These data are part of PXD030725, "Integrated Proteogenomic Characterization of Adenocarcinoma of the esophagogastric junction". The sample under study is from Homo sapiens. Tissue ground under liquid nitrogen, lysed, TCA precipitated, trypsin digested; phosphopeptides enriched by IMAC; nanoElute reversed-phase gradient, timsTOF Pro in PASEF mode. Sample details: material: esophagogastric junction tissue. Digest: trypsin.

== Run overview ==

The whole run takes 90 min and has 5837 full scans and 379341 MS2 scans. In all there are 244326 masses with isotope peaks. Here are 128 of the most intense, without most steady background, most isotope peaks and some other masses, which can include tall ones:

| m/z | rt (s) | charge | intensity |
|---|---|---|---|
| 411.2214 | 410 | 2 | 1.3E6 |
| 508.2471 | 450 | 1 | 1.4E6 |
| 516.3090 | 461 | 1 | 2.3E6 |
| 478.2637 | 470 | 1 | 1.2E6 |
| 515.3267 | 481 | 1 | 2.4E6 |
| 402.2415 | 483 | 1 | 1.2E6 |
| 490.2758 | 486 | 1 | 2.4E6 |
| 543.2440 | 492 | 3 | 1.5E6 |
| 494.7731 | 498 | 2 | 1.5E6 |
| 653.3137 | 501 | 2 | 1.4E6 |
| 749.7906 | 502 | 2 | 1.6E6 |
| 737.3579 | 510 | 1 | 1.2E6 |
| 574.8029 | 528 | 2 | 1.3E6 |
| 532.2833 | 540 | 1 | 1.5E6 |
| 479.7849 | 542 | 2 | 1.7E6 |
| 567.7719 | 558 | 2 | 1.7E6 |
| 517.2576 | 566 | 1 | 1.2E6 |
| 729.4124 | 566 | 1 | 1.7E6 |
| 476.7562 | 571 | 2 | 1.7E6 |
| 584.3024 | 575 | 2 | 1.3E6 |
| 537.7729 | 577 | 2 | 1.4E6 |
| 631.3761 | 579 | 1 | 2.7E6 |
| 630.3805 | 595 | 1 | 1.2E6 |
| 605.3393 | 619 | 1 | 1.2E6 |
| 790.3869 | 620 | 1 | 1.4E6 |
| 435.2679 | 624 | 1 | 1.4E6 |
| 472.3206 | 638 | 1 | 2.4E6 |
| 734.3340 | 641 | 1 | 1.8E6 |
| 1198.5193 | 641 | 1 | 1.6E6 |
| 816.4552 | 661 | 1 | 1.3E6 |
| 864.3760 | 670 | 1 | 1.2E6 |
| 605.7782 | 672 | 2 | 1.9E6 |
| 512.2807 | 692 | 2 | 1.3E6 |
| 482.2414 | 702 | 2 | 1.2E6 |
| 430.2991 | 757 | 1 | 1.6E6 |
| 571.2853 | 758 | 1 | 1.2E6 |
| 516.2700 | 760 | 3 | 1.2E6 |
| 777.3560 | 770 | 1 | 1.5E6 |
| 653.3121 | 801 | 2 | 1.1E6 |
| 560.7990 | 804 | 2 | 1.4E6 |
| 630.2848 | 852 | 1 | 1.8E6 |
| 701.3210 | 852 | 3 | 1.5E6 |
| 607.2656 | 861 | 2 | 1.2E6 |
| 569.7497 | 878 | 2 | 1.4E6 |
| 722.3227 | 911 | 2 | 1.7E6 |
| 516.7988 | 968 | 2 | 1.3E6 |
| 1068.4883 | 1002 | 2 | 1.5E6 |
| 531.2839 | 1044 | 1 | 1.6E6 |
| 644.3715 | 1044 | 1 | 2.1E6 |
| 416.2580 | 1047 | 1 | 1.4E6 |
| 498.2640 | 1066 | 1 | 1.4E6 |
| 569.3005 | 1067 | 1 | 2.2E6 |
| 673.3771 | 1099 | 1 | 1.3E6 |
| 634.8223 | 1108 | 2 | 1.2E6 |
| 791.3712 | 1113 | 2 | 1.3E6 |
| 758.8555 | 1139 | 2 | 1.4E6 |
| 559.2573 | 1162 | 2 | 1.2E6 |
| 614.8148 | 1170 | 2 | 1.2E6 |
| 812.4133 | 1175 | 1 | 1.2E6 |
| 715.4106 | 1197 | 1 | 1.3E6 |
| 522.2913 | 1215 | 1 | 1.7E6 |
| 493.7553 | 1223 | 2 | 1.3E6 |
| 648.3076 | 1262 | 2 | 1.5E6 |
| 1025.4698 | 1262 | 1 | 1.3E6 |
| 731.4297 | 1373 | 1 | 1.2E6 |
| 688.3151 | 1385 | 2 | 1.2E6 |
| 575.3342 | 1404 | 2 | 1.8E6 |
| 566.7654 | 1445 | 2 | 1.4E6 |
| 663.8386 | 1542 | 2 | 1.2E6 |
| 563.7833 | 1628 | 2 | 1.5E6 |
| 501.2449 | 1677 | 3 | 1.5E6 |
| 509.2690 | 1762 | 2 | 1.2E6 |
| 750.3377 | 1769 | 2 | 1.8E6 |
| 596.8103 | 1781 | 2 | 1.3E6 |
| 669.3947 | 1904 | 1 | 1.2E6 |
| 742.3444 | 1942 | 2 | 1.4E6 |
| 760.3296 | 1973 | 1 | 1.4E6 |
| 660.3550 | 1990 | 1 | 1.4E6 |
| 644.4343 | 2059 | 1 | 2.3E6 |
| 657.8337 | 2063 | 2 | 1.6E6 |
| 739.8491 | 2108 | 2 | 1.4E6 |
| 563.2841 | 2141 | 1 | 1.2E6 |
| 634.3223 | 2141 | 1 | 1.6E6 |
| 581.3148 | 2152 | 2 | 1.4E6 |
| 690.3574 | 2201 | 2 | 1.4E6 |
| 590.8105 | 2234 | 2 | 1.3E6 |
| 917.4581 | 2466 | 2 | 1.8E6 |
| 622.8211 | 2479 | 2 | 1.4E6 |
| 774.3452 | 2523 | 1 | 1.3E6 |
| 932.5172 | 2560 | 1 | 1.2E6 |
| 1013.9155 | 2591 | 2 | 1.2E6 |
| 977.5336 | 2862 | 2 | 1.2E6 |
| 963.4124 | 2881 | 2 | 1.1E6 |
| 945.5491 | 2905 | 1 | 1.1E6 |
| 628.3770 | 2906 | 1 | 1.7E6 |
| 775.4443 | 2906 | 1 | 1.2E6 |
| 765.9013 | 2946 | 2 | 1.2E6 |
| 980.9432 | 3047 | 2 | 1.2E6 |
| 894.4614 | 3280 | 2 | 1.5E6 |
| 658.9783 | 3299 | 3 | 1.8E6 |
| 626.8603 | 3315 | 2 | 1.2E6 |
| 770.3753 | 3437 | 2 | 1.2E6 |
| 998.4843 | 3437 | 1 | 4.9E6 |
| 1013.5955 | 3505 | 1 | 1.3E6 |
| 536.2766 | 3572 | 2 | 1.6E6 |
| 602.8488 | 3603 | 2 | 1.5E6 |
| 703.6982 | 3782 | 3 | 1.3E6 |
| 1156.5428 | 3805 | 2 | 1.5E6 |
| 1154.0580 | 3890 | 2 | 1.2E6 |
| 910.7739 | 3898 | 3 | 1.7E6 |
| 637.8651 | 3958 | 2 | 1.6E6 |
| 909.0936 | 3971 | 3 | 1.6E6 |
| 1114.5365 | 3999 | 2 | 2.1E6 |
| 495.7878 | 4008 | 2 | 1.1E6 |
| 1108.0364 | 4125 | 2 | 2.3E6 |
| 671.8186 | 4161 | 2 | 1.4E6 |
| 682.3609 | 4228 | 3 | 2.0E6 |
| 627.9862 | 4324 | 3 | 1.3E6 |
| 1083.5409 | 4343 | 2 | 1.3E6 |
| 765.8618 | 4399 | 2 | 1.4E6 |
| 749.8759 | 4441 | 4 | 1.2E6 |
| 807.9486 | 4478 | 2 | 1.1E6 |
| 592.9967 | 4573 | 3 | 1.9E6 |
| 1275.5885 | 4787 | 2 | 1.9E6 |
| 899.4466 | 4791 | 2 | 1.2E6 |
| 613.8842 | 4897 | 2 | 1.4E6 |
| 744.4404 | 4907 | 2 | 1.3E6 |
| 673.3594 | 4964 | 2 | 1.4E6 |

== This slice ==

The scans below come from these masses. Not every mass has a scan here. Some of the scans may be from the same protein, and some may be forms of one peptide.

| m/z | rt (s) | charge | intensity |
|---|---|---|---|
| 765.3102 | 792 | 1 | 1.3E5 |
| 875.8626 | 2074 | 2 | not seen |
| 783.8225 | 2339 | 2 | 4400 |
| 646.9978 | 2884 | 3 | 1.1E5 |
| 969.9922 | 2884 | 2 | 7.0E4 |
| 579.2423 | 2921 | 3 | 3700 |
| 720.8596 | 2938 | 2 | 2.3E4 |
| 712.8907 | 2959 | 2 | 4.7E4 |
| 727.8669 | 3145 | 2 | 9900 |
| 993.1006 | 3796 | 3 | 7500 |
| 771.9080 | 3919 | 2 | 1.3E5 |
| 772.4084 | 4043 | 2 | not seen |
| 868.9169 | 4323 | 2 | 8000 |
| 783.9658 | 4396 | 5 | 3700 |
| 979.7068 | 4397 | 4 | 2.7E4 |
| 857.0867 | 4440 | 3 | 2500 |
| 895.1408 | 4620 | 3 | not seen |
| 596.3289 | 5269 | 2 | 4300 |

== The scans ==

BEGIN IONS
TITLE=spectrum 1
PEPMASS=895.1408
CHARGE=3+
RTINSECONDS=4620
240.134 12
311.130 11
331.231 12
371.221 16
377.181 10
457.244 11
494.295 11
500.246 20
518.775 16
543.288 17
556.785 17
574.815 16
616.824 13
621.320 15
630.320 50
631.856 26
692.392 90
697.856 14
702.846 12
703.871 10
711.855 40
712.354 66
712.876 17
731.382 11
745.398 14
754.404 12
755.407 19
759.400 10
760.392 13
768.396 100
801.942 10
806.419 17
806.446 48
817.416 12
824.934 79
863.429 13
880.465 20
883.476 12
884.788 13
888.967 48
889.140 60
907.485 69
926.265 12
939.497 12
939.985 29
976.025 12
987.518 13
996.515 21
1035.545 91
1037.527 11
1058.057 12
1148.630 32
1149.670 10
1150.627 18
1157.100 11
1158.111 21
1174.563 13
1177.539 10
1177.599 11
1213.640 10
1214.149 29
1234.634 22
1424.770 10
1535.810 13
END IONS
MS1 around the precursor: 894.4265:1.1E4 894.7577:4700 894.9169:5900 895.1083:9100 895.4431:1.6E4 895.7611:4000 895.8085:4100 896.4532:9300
Matched peaks:
  240.13 b2-H2O+
  331.23 y3+
  494.30 y4+
  500.25 b8++
  556.79 b9++
  574.82 y10++
  621.32 b10-H2O++
  630.32 b10++
  692.39 y6+
  702.85 b11-H2O++
  711.86 b11++
  712.35 b11++ iso1
  759.40 b12-H2O++
  768.40 b12++
  806.45 y7+
  824.93 b13++
  880.47 b14-NH3++
  888.97 b14++
  889.14 precursor-H2O+++
  907.49 y8+
  939.50 b15++
  987.52 b16-H2O++
  996.52 b16++
  1035.55 y9+
  1148.63 y10+
  1157.10 y19++
  1213.64 y20++
  1424.77 y12+
  1535.81 b12+
Plausible peptides:
1. EKLEAYQHLFYLLQTNPTYLAK 99%
Source protein: Ras GTPase-activating-like protein IQGAP1 (IQGAP1, P46940)

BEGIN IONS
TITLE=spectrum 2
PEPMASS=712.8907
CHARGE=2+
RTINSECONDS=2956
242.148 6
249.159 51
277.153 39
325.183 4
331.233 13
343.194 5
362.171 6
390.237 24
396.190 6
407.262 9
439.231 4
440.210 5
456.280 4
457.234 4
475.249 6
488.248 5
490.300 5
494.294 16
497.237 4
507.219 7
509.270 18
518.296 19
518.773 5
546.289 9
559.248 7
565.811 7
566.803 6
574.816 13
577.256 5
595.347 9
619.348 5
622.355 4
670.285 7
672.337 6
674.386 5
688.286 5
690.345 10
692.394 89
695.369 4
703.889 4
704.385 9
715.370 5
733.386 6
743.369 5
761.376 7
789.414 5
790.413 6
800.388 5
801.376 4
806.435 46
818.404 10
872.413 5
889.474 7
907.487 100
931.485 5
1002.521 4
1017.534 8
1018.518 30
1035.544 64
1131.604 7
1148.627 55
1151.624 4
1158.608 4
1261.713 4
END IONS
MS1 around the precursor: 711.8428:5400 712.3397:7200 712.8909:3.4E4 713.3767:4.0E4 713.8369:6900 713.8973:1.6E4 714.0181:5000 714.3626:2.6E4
Compared with scan 1, the neutral mass is about 1258.63 Da lighter. The peaks in common include scan 1's y3+, y4+, y6+, y7+, y8+, y9+, y10+ and y10++.
Matched peaks:
  242.15 LQ internal
  249.16 a2+
  277.15 b2+
  325.18 LQT-H2O internal
  331.23 y3+
  343.19 LQT internal
  362.17 PTY internal
  390.24 b3+
  456.28 LLQT internal
  490.30 a4+
  494.29 y4+
  509.27 y9-H2O++
  518.30 b4+
  546.29 PTYLA internal
  565.81 y10-H2O++
  574.82 y10++
  595.35 y5+
  619.35 b5+
  622.36 y11-H2O++
  674.39 y6-H2O+
  692.39 y6+
  703.89 precursor-H2O++
  715.37 b6-H2O+
  733.39 b6+
  789.41 y7-NH3+
  806.44 y7+
  889.47 y8-H2O+
  907.49 y8+
  931.49 b8+
  1017.53 y9-H2O+
  1018.52 y9-NH3+
  1035.54 y9+
  1131.60 y10-NH3+
  1148.63 y10+
  1261.71 y11+
Plausible peptides:
1. YLLQTNPTYLAK 99%
Source protein: Ras GTPase-activating-like protein IQGAP1 (IQGAP1, P46940)

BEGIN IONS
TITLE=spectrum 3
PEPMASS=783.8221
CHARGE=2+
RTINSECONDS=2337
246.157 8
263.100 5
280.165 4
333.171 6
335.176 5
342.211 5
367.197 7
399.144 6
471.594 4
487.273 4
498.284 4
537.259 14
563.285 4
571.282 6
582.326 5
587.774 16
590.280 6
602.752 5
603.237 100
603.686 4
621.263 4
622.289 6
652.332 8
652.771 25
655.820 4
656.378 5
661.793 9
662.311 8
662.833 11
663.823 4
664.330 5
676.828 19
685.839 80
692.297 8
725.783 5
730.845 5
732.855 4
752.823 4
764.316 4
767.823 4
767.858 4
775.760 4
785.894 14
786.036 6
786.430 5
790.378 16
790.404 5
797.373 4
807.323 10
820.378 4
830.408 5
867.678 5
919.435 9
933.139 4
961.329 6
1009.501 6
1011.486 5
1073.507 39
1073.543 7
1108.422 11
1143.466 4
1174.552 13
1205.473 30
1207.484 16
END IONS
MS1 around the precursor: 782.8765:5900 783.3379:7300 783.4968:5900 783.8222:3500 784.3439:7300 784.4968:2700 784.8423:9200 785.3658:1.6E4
Matched peaks:
  246.16 y2+
  263.10 b2+
  603.24 y11++
  621.26 y5+
  652.77 y12++
  692.30 y6+
  807.32 y7+
  1108.42 y10+
  1205.47 y11+
Plausible peptides:
1. FDVPGDEN(deam)AEMDAR 98%
Source protein: Ras GTPase-activating-like protein IQGAP1 (IQGAP1, P46940)

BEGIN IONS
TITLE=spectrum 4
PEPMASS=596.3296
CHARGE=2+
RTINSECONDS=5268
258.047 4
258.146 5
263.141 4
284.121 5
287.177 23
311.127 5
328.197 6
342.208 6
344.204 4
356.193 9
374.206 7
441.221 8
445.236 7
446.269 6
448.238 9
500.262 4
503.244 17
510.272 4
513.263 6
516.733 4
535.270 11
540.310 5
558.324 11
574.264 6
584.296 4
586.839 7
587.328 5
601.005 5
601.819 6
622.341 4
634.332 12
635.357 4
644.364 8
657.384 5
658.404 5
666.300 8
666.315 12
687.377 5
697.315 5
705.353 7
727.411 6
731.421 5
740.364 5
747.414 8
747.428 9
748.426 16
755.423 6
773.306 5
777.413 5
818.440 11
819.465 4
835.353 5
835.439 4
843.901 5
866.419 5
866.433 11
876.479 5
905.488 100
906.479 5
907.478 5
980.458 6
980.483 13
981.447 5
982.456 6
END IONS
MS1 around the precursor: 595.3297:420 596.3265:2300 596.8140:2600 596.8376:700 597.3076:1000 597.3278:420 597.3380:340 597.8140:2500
Matched peaks:
  287.18 b2+
  356.19 b3-H2O+
  374.21 b3+
  445.24 b4+
  448.24 y4+
  535.27 y5+
  540.31 b5-H2O+
  558.32 b5+
  587.33 precursor-H2O++
  634.33 y6+
  657.38 b6+
  747.43 y7+
  905.49 y9+
Plausible peptides:
1. (+26)-FLSAIVSSVDK 70%
Source protein: Ras GTPase-activating-like protein IQGAP1 (IQGAP1, P46940), if the peptide is right

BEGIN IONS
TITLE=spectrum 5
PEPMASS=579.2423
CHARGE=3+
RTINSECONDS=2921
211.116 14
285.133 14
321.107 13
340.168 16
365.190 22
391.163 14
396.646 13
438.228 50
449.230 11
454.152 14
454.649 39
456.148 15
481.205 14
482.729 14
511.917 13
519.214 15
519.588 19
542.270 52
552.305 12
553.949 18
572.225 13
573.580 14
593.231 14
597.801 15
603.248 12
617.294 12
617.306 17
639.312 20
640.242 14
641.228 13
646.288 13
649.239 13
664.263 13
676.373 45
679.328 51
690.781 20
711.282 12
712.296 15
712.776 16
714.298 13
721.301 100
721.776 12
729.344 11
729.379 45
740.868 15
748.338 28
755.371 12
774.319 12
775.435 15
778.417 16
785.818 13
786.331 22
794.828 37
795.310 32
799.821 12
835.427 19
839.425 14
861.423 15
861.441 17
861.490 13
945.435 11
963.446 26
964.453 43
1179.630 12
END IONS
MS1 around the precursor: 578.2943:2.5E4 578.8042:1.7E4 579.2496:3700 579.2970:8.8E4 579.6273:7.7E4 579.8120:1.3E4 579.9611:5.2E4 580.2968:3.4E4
Matched peaks: no ion series assigned
Plausible peptides: no peptide assigned

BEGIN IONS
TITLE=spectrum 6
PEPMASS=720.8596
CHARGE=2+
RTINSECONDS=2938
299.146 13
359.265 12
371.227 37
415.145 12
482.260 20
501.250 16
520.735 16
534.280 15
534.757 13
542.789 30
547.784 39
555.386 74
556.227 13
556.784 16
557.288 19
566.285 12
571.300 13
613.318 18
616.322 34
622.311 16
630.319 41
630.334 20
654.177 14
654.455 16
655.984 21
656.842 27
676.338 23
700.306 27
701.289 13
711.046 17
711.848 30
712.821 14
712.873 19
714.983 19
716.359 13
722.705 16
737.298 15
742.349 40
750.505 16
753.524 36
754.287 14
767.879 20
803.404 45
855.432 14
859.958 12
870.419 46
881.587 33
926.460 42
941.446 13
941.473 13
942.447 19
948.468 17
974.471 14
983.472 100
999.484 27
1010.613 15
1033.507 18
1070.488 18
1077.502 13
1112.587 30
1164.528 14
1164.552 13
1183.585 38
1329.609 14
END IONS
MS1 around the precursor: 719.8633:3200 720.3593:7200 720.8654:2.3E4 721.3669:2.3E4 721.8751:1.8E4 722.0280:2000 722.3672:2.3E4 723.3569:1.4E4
Matched peaks:
  371.23 b3+
  482.26 b4-H2O+
  547.78 b9-H2O++
  556.78 b9++
  557.29 b9++ iso1
  571.30 b5+
  630.32 b10++
  711.85 precursor-H2O++
  716.36 b6-H2O+
  870.42 y6+
  941.45 y7+
  999.48 b8+
  1070.49 y8+
  1112.59 b9+
  1183.59 y9+
Plausible peptides:
1. EKLEAYQHLFY 99%
Source protein: Ras GTPase-activating-like protein IQGAP1 (IQGAP1, P46940)

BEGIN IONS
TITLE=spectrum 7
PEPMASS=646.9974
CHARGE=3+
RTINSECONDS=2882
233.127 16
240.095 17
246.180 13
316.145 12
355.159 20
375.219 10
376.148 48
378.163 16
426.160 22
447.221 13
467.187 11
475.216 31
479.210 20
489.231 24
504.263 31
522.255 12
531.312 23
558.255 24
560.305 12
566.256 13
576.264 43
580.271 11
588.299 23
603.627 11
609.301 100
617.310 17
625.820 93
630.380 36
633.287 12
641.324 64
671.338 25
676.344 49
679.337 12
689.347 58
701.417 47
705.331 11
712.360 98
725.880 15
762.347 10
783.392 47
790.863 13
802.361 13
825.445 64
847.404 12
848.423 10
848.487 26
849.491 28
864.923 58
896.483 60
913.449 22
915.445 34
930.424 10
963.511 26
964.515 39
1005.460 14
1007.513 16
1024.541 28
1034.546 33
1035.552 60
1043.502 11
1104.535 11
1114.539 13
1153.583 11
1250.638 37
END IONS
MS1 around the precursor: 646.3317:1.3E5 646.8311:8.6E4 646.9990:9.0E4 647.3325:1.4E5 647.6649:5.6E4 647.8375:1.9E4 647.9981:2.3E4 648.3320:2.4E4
Matched peaks:
  246.18 y2+
  355.16 PEQ internal
  375.22 y3+
  376.15 PYD internal
  378.16 YDV internal
  467.19 AHEE internal
  475.22 PYDV internal
  479.21 YDVT internal
  489.23 b4+
  504.26 y4+
  560.31 a5+
  576.26 PYDVT internal
  588.30 b5+
  609.30 y16+++
  617.31 y11-NH3++
  625.82 y11++
  641.32 y5+
  671.34 b6-H2O+
  676.34 y12++
  689.35 b6+
  712.36 y6+
  725.88 y13++
  783.39 y14++
  825.45 y7+
  847.40 b15++
  864.92 y15++
  896.48 y8+
  913.45 y16++
  915.45 b8+
  1007.51 y9-NH3+
  1024.54 y9+
  1043.50 b9+
  1114.54 b10+
  1153.58 y10+
  1250.64 y11+
Plausible peptides:
1. LPYDVTPEQALAHEEVK 99%
Source protein: Ras GTPase-activating-like protein IQGAP1 (IQGAP1, P46940)
Probably co-isolated: EQADFAVEALAK, charge 2, m/z 646.33; its peaks: y5+ 531.31, y6+ 630.38, y7+ 701.42, y8+ 848.49, y9+ 963.51, y10+ 1034.55

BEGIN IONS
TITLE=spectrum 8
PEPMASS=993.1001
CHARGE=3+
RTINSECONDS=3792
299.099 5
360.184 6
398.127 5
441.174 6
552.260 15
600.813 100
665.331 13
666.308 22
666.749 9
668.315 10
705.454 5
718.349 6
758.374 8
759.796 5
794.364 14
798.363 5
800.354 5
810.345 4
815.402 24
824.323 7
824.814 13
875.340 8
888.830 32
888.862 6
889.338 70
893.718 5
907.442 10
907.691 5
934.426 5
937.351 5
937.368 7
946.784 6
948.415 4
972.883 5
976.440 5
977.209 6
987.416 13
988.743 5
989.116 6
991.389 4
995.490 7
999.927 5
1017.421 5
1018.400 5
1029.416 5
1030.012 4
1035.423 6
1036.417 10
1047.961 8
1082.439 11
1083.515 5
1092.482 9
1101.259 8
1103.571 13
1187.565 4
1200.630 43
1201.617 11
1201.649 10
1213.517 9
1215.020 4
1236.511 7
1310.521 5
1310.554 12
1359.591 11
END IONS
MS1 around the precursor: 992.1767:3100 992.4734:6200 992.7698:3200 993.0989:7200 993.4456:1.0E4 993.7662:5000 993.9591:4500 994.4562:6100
Matched peaks:
  360.18 y3+
  441.17 b4+
  718.35 y6+
  815.40 y7+
  987.42 precursor-NH3+++
  1017.42 b17++
  1018.40 b8+
  1359.59 y12+
Plausible peptides:
1. GGYYYYHNLETQEGGWDEPPNFVQN 90%
Source protein: Ras GTPase-activating-like protein IQGAP1 (IQGAP1, P46940)

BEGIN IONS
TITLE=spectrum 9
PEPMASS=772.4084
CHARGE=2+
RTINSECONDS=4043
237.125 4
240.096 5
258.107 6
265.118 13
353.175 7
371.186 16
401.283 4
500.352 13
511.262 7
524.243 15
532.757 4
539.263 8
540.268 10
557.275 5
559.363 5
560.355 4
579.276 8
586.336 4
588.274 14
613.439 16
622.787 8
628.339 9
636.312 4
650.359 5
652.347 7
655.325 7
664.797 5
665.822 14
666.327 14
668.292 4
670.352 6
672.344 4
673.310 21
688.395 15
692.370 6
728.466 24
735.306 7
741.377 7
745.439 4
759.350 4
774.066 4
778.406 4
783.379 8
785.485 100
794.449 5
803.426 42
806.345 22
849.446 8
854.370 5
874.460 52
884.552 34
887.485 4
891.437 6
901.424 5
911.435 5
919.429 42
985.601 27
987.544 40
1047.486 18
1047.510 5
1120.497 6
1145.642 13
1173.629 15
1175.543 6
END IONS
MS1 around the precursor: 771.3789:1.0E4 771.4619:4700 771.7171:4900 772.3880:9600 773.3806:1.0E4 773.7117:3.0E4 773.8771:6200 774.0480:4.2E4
Matched peaks:
  240.10 b2-H2O+
  258.11 b2+
  353.18 b3-H2O+
  371.19 b3+
  539.26 b4-H2O+
  557.28 b4+
  559.36 y5+
  652.35 b5-H2O+
  670.35 b5+
  688.40 y6+
  803.43 y7+
  874.46 y8+
  987.54 y9+
  1173.63 y10+
Plausible peptides:
1. EQLWLAN(deam)EGLITR 99%
Source protein: Ras GTPase-activating-like protein IQGAP1 (IQGAP1, P46940)

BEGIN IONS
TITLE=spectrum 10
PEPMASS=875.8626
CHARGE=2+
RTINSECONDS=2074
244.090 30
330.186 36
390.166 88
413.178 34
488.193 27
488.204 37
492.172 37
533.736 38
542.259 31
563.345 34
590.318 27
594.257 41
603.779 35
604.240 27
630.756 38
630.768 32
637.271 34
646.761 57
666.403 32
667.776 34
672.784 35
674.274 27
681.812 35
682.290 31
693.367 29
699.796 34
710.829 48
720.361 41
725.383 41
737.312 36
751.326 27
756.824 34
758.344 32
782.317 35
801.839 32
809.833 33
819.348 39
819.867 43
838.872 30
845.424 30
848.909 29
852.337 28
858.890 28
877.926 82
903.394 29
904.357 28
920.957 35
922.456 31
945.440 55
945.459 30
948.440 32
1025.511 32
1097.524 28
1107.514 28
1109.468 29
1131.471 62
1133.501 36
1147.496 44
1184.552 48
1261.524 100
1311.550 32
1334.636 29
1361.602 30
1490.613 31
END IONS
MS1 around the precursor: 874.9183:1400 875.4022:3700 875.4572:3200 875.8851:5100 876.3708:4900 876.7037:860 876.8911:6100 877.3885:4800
Matched peaks:
  244.09 y3-H2O+
  390.17 y4+
  604.24 b5+
  630.77 b10++
  672.78 b11-NH3++
  737.31 y12++
  809.83 b13++
  904.36 b7+
  1131.47 b9+
  1147.50 y10+
  1361.60 b11+
Plausible peptides:
1. GGYYYYHNLETQEGG 99%
Source protein: Ras GTPase-activating-like protein IQGAP1 (IQGAP1, P46940)

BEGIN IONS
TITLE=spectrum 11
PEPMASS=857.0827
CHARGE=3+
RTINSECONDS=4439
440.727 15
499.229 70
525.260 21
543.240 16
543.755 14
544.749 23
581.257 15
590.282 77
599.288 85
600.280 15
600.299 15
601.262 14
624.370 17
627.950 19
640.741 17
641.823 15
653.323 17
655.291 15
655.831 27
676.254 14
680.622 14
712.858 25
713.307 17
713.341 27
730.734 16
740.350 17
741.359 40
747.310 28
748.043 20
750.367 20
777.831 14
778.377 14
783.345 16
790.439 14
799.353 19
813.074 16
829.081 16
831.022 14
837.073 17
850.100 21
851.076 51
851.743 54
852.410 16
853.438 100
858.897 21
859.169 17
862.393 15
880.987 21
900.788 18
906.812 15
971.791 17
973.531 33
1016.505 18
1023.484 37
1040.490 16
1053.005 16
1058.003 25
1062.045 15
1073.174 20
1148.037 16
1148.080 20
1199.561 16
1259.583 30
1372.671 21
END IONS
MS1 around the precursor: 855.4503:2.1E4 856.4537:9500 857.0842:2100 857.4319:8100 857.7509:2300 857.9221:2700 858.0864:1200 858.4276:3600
Matched peaks:
  499.23 b9++
  525.26 y4+
  590.28 b11-H2O++
  599.29 b11++
  653.32 y5+
  655.83 b12++
  712.86 b13++
  740.35 y6+
  747.31 b7+
  778.38 y13-NH3++
  851.08 precursor-H2O+++
  853.44 y7+
  858.90 b15++
  1016.51 y8+
  1053.01 y18++
  1058.00 b19-NH3++
  1148.04 b20++
  1259.58 y10+
  1372.67 y11+
Plausible peptides:
1. M(ox)FLGD(-h2o)NAHLSIINEYLSQSYQK 75%
2. M(ox)FLGDNAHLS(-h2o)IINEYLSQSYQK 5%
The site of the modification is ambiguous.
Source protein: Ras GTPase-activating-like protein IQGAP1 (IQGAP1, P46940)

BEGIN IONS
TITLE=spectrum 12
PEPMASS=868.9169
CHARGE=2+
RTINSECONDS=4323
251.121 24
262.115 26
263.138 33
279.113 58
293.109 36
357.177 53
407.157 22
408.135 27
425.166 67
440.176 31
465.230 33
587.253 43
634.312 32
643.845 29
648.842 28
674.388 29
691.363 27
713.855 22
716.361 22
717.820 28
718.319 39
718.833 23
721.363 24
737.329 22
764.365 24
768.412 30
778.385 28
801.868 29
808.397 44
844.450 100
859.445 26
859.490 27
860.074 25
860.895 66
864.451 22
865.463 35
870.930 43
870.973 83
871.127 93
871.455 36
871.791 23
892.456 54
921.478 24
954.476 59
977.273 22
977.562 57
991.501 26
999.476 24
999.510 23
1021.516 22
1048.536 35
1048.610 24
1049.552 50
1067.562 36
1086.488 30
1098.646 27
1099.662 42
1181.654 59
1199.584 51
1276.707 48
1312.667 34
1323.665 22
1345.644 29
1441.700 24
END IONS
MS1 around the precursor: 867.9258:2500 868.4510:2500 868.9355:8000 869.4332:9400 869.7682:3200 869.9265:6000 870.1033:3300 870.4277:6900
Matched peaks:
  251.12 a2+
  279.11 b2+
  293.11 y2-H2O+
  357.18 INE internal
  407.16 y3-H2O+
  408.14 y3-NH3+
  425.17 y3+
  634.31 y5-NH3+
  713.86 b13++
  721.36 y13-NH3++
  778.39 b14++
  999.48 b9+
  1086.49 b10+
  1199.58 b11+
  1312.67 b12+
  1345.64 y12+
  1441.70 y13-NH3+
Plausible peptides:
1. MFLGDNAHLSIINEY 99%
Source protein: Ras GTPase-activating-like protein IQGAP1 (IQGAP1, P46940)

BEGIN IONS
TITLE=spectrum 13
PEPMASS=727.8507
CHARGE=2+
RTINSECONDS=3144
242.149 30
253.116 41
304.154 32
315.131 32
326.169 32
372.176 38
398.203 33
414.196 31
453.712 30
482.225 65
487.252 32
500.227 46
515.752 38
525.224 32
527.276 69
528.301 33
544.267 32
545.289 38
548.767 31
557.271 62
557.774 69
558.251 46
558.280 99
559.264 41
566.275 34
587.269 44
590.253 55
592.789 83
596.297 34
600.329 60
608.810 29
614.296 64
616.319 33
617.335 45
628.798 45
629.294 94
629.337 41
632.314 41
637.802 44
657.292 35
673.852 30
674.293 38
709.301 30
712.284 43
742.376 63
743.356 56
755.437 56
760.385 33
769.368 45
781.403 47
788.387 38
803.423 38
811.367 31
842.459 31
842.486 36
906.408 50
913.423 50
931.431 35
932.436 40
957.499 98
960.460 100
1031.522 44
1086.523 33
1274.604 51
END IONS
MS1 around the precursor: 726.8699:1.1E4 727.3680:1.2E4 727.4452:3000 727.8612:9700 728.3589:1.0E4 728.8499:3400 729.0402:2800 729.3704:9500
Matched peaks:
  253.12 y2+
  372.18 b3+
  482.23 b4-H2O+
  500.23 b4+
  559.26 a5+
  587.27 b5+
  674.29 b6+
  769.37 b7-H2O+
  781.40 y8+
  913.42 b9-H2O+
  931.43 b9+
  932.44 b9+ iso1
Plausible peptides:
1. EEIQSSISGVTAAY 85%
Source protein: Ras GTPase-activating-like protein IQGAP1 (IQGAP1, P46940)

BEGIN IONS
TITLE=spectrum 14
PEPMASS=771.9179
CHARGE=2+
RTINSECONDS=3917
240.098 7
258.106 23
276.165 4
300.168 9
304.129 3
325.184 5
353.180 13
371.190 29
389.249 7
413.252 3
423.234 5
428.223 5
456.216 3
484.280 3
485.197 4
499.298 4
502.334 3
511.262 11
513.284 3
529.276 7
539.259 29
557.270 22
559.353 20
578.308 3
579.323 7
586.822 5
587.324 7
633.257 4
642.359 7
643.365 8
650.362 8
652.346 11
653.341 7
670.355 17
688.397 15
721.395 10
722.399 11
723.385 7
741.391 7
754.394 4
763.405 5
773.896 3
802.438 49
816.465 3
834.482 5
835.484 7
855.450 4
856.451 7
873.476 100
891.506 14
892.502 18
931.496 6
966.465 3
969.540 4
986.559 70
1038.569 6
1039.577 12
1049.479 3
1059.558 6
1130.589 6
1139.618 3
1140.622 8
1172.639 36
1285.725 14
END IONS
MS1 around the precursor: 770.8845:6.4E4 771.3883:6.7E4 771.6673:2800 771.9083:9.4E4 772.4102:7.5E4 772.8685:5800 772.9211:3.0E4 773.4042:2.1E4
Relative to scan 9, the neutral mass is about 0.98 Da lighter. The peaks in common include that scan's b2+, b3+, b4+, b5+, y5+ and y6+. Moved by the same mass: that scan's y7+ to 802.44, y8+ to 873.48, y9+ to 986.56, y10+ to 1172.64.
Matched peaks:
  240.10 b2-H2O+
  258.11 b2+
  276.17 y2+
  300.17 LW internal
  353.18 b3-H2O+
  371.19 b3+
  389.25 y3+
  413.25 LWL internal
  502.33 y4+
  529.28 a4+
  539.26 b4-H2O+
  557.27 b4+
  559.35 y5+
  578.31 y10-NH3++
  586.82 y10++
  587.32 y10++ iso1
  642.36 a5+
  643.37 y11++
  652.35 b5-H2O+
  670.36 b5+
  688.40 y6+
  723.39 b6-H2O+
  741.39 b6+
  763.41 precursor-NH3++
  802.44 y7+
  856.45 y8-NH3+
  873.48 y8+
  966.47 b8-H2O+
  969.54 y9-NH3+
  986.56 y9+
  1172.64 y10+
  1285.73 y11+
Plausible peptides:
1. EQLWLANEGLITR 99%
Source protein: Ras GTPase-activating-like protein IQGAP1 (IQGAP1, P46940)
Probably co-isolated: ANDTTFGLAAGVFTR, charge 2, m/z 770.89; its peaks: y3+ 423.23, y5+ 579.32, y6+ 650.36, y7+ 721.40, y8+ 834.48, y9+ 891.51, y10+ 1038.57, y11+ 1139.62

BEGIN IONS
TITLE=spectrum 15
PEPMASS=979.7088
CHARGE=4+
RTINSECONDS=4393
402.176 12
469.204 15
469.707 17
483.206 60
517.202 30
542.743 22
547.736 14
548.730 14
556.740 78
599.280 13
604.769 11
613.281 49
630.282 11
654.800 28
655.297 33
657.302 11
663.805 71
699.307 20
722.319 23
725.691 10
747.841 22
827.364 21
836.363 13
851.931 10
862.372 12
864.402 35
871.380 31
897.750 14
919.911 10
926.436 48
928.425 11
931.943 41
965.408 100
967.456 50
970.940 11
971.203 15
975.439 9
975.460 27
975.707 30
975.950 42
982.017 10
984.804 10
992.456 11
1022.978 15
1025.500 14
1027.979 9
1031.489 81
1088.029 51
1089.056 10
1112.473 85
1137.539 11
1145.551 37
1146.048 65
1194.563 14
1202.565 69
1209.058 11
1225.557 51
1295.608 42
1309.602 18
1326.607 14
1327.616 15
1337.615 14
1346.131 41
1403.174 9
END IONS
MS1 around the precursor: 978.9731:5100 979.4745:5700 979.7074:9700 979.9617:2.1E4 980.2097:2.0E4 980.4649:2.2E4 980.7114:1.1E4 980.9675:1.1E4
Matched peaks:
  402.18 TWN internal
  483.21 b9++
  517.20 TWND internal
  547.74 b10-H2O++
  556.74 b10++
  604.77 b11-NH3++
  613.28 b11++
  654.80 b12-H2O++
  655.30 b12-NH3++
  663.81 b12++
  699.31 y5+
  722.32 b7+
  725.69 y18+++
  747.84 b13-H2O++
  827.36 y6+
  836.36 b8+
  851.93 y14++
  862.37 b15-H2O++
  871.38 b15++
  897.75 y22+++
  926.44 y7+
  931.94 y15++
  965.41 b9+
  967.46 y16++
  975.46 precursor-NH3++++
  975.71 precursor-NH3++++ iso1
  975.95 precursor-NH3++++ iso2
  1022.98 y17-NH3++
  1025.50 y8+
  1031.49 y17++
  1088.03 y18++
  1112.47 b10+
  1145.55 y19++
  1146.05 y19++ iso1
  1202.57 y20++
  1225.56 b11+
  1295.61 y21++
  1326.61 b12+
  1327.62 b12+ iso1
  1337.62 y22-NH3++
  1346.13 y22++
Plausible peptides:
1. AQAHAENNEFITWNDIQAC(cam)VDHVNLVVQEEHER 99%
Source protein: Ras GTPase-activating-like protein IQGAP1 (IQGAP1, P46940)

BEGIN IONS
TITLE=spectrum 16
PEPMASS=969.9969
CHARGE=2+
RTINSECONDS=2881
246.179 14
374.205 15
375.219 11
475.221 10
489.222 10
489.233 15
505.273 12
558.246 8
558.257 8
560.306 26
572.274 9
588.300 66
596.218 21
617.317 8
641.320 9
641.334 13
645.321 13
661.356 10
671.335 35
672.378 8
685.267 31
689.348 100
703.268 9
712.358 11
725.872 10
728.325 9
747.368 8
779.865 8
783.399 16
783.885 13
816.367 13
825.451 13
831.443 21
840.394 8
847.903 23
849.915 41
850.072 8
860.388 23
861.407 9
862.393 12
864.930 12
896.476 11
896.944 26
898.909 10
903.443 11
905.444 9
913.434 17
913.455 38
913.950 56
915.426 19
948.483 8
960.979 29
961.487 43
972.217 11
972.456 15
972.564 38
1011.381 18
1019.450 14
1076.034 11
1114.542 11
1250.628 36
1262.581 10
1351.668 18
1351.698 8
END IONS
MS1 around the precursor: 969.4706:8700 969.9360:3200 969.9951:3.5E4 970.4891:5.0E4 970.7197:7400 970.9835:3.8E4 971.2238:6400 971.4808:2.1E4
The same neutral mass as scan 7, in a different charge state and at about the same time. The peaks in common include that scan's y6+, y7+, y8+, y11+, y13++, y14++, y15++ and y16++.
Matched peaks:
  246.18 y2+
  374.21 b3+
  375.22 y3+
  489.23 b4+
  560.31 a5+
  588.30 b5+
  617.32 y11-NH3++
  641.32 y5+
  661.36 a6+
  671.34 b6-H2O+
  689.35 b6+
  712.36 y6+
  725.87 y13++
  783.40 y14++
  825.45 y7+
  864.93 y15++
  896.48 y8+
  896.94 b16++
  913.46 y16++
  913.95 y16++ iso1
  960.98 precursor-H2O++
  961.49 precursor-NH3++
  1114.54 b10+
  1250.63 y11+
  1351.70 y12+
Plausible peptides:
1. LPYDVTPEQALAHEEVK 99%
Source protein: Ras GTPase-activating-like protein IQGAP1 (IQGAP1, P46940)

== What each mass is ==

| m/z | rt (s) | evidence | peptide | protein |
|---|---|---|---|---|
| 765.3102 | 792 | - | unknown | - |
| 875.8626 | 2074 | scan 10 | GGYYYYHNLETQEGG | IQGAP1 |
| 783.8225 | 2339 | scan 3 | FDVPGDEN(deam)AEMDAR | IQGAP1 |
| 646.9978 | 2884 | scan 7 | LPYDVTPEQALAHEEVK | IQGAP1 |
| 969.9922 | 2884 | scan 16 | LPYDVTPEQALAHEEVK | IQGAP1 |
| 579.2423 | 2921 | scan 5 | unknown | - |
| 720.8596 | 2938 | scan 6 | EKLEAYQHLFY | IQGAP1 |
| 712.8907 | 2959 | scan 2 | YLLQTNPTYLAK | IQGAP1 |
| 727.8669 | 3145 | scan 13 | EEIQSSISGVTAAY | IQGAP1 |
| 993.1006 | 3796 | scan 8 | GGYYYYHNLETQEGGWDEPPNFVQN | IQGAP1 |
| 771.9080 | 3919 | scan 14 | EQLWLANEGLITR | IQGAP1 |
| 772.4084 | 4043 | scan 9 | EQLWLAN(deam)EGLITR | IQGAP1 |
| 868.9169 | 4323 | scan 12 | MFLGDNAHLSIINEY | IQGAP1 |
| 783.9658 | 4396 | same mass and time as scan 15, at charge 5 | AQAHAENNEFITWNDIQAC(cam)VDHVNLVVQEEHER | IQGAP1 |
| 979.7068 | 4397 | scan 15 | AQAHAENNEFITWNDIQAC(cam)VDHVNLVVQEEHER | IQGAP1 |
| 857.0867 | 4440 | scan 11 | M(ox)FLGD(-h2o)NAHLSIINEYLSQSYQK (site uncertain) | IQGAP1 |
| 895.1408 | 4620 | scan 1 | EKLEAYQHLFYLLQTNPTYLAK | IQGAP1 |
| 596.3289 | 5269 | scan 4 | (+26)-FLSAIVSSVDK (uncertain) | IQGAP1, if the peptide is right |

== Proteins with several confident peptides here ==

- Scans 1, 2, 3, 6, 7, 8, 9, 10, 11, 12, 13, 14, 15 and 16: 12 peptides of Ras GTPase-activating-like protein IQGAP1 (IQGAP1, P46940). These scans cover residues 506-538, 692-716, 723-736, 739-751, 967-988, 1112-1128, 1240-1261 and 1369-1382 of its 1657 residues. Scan 4 may belong here too.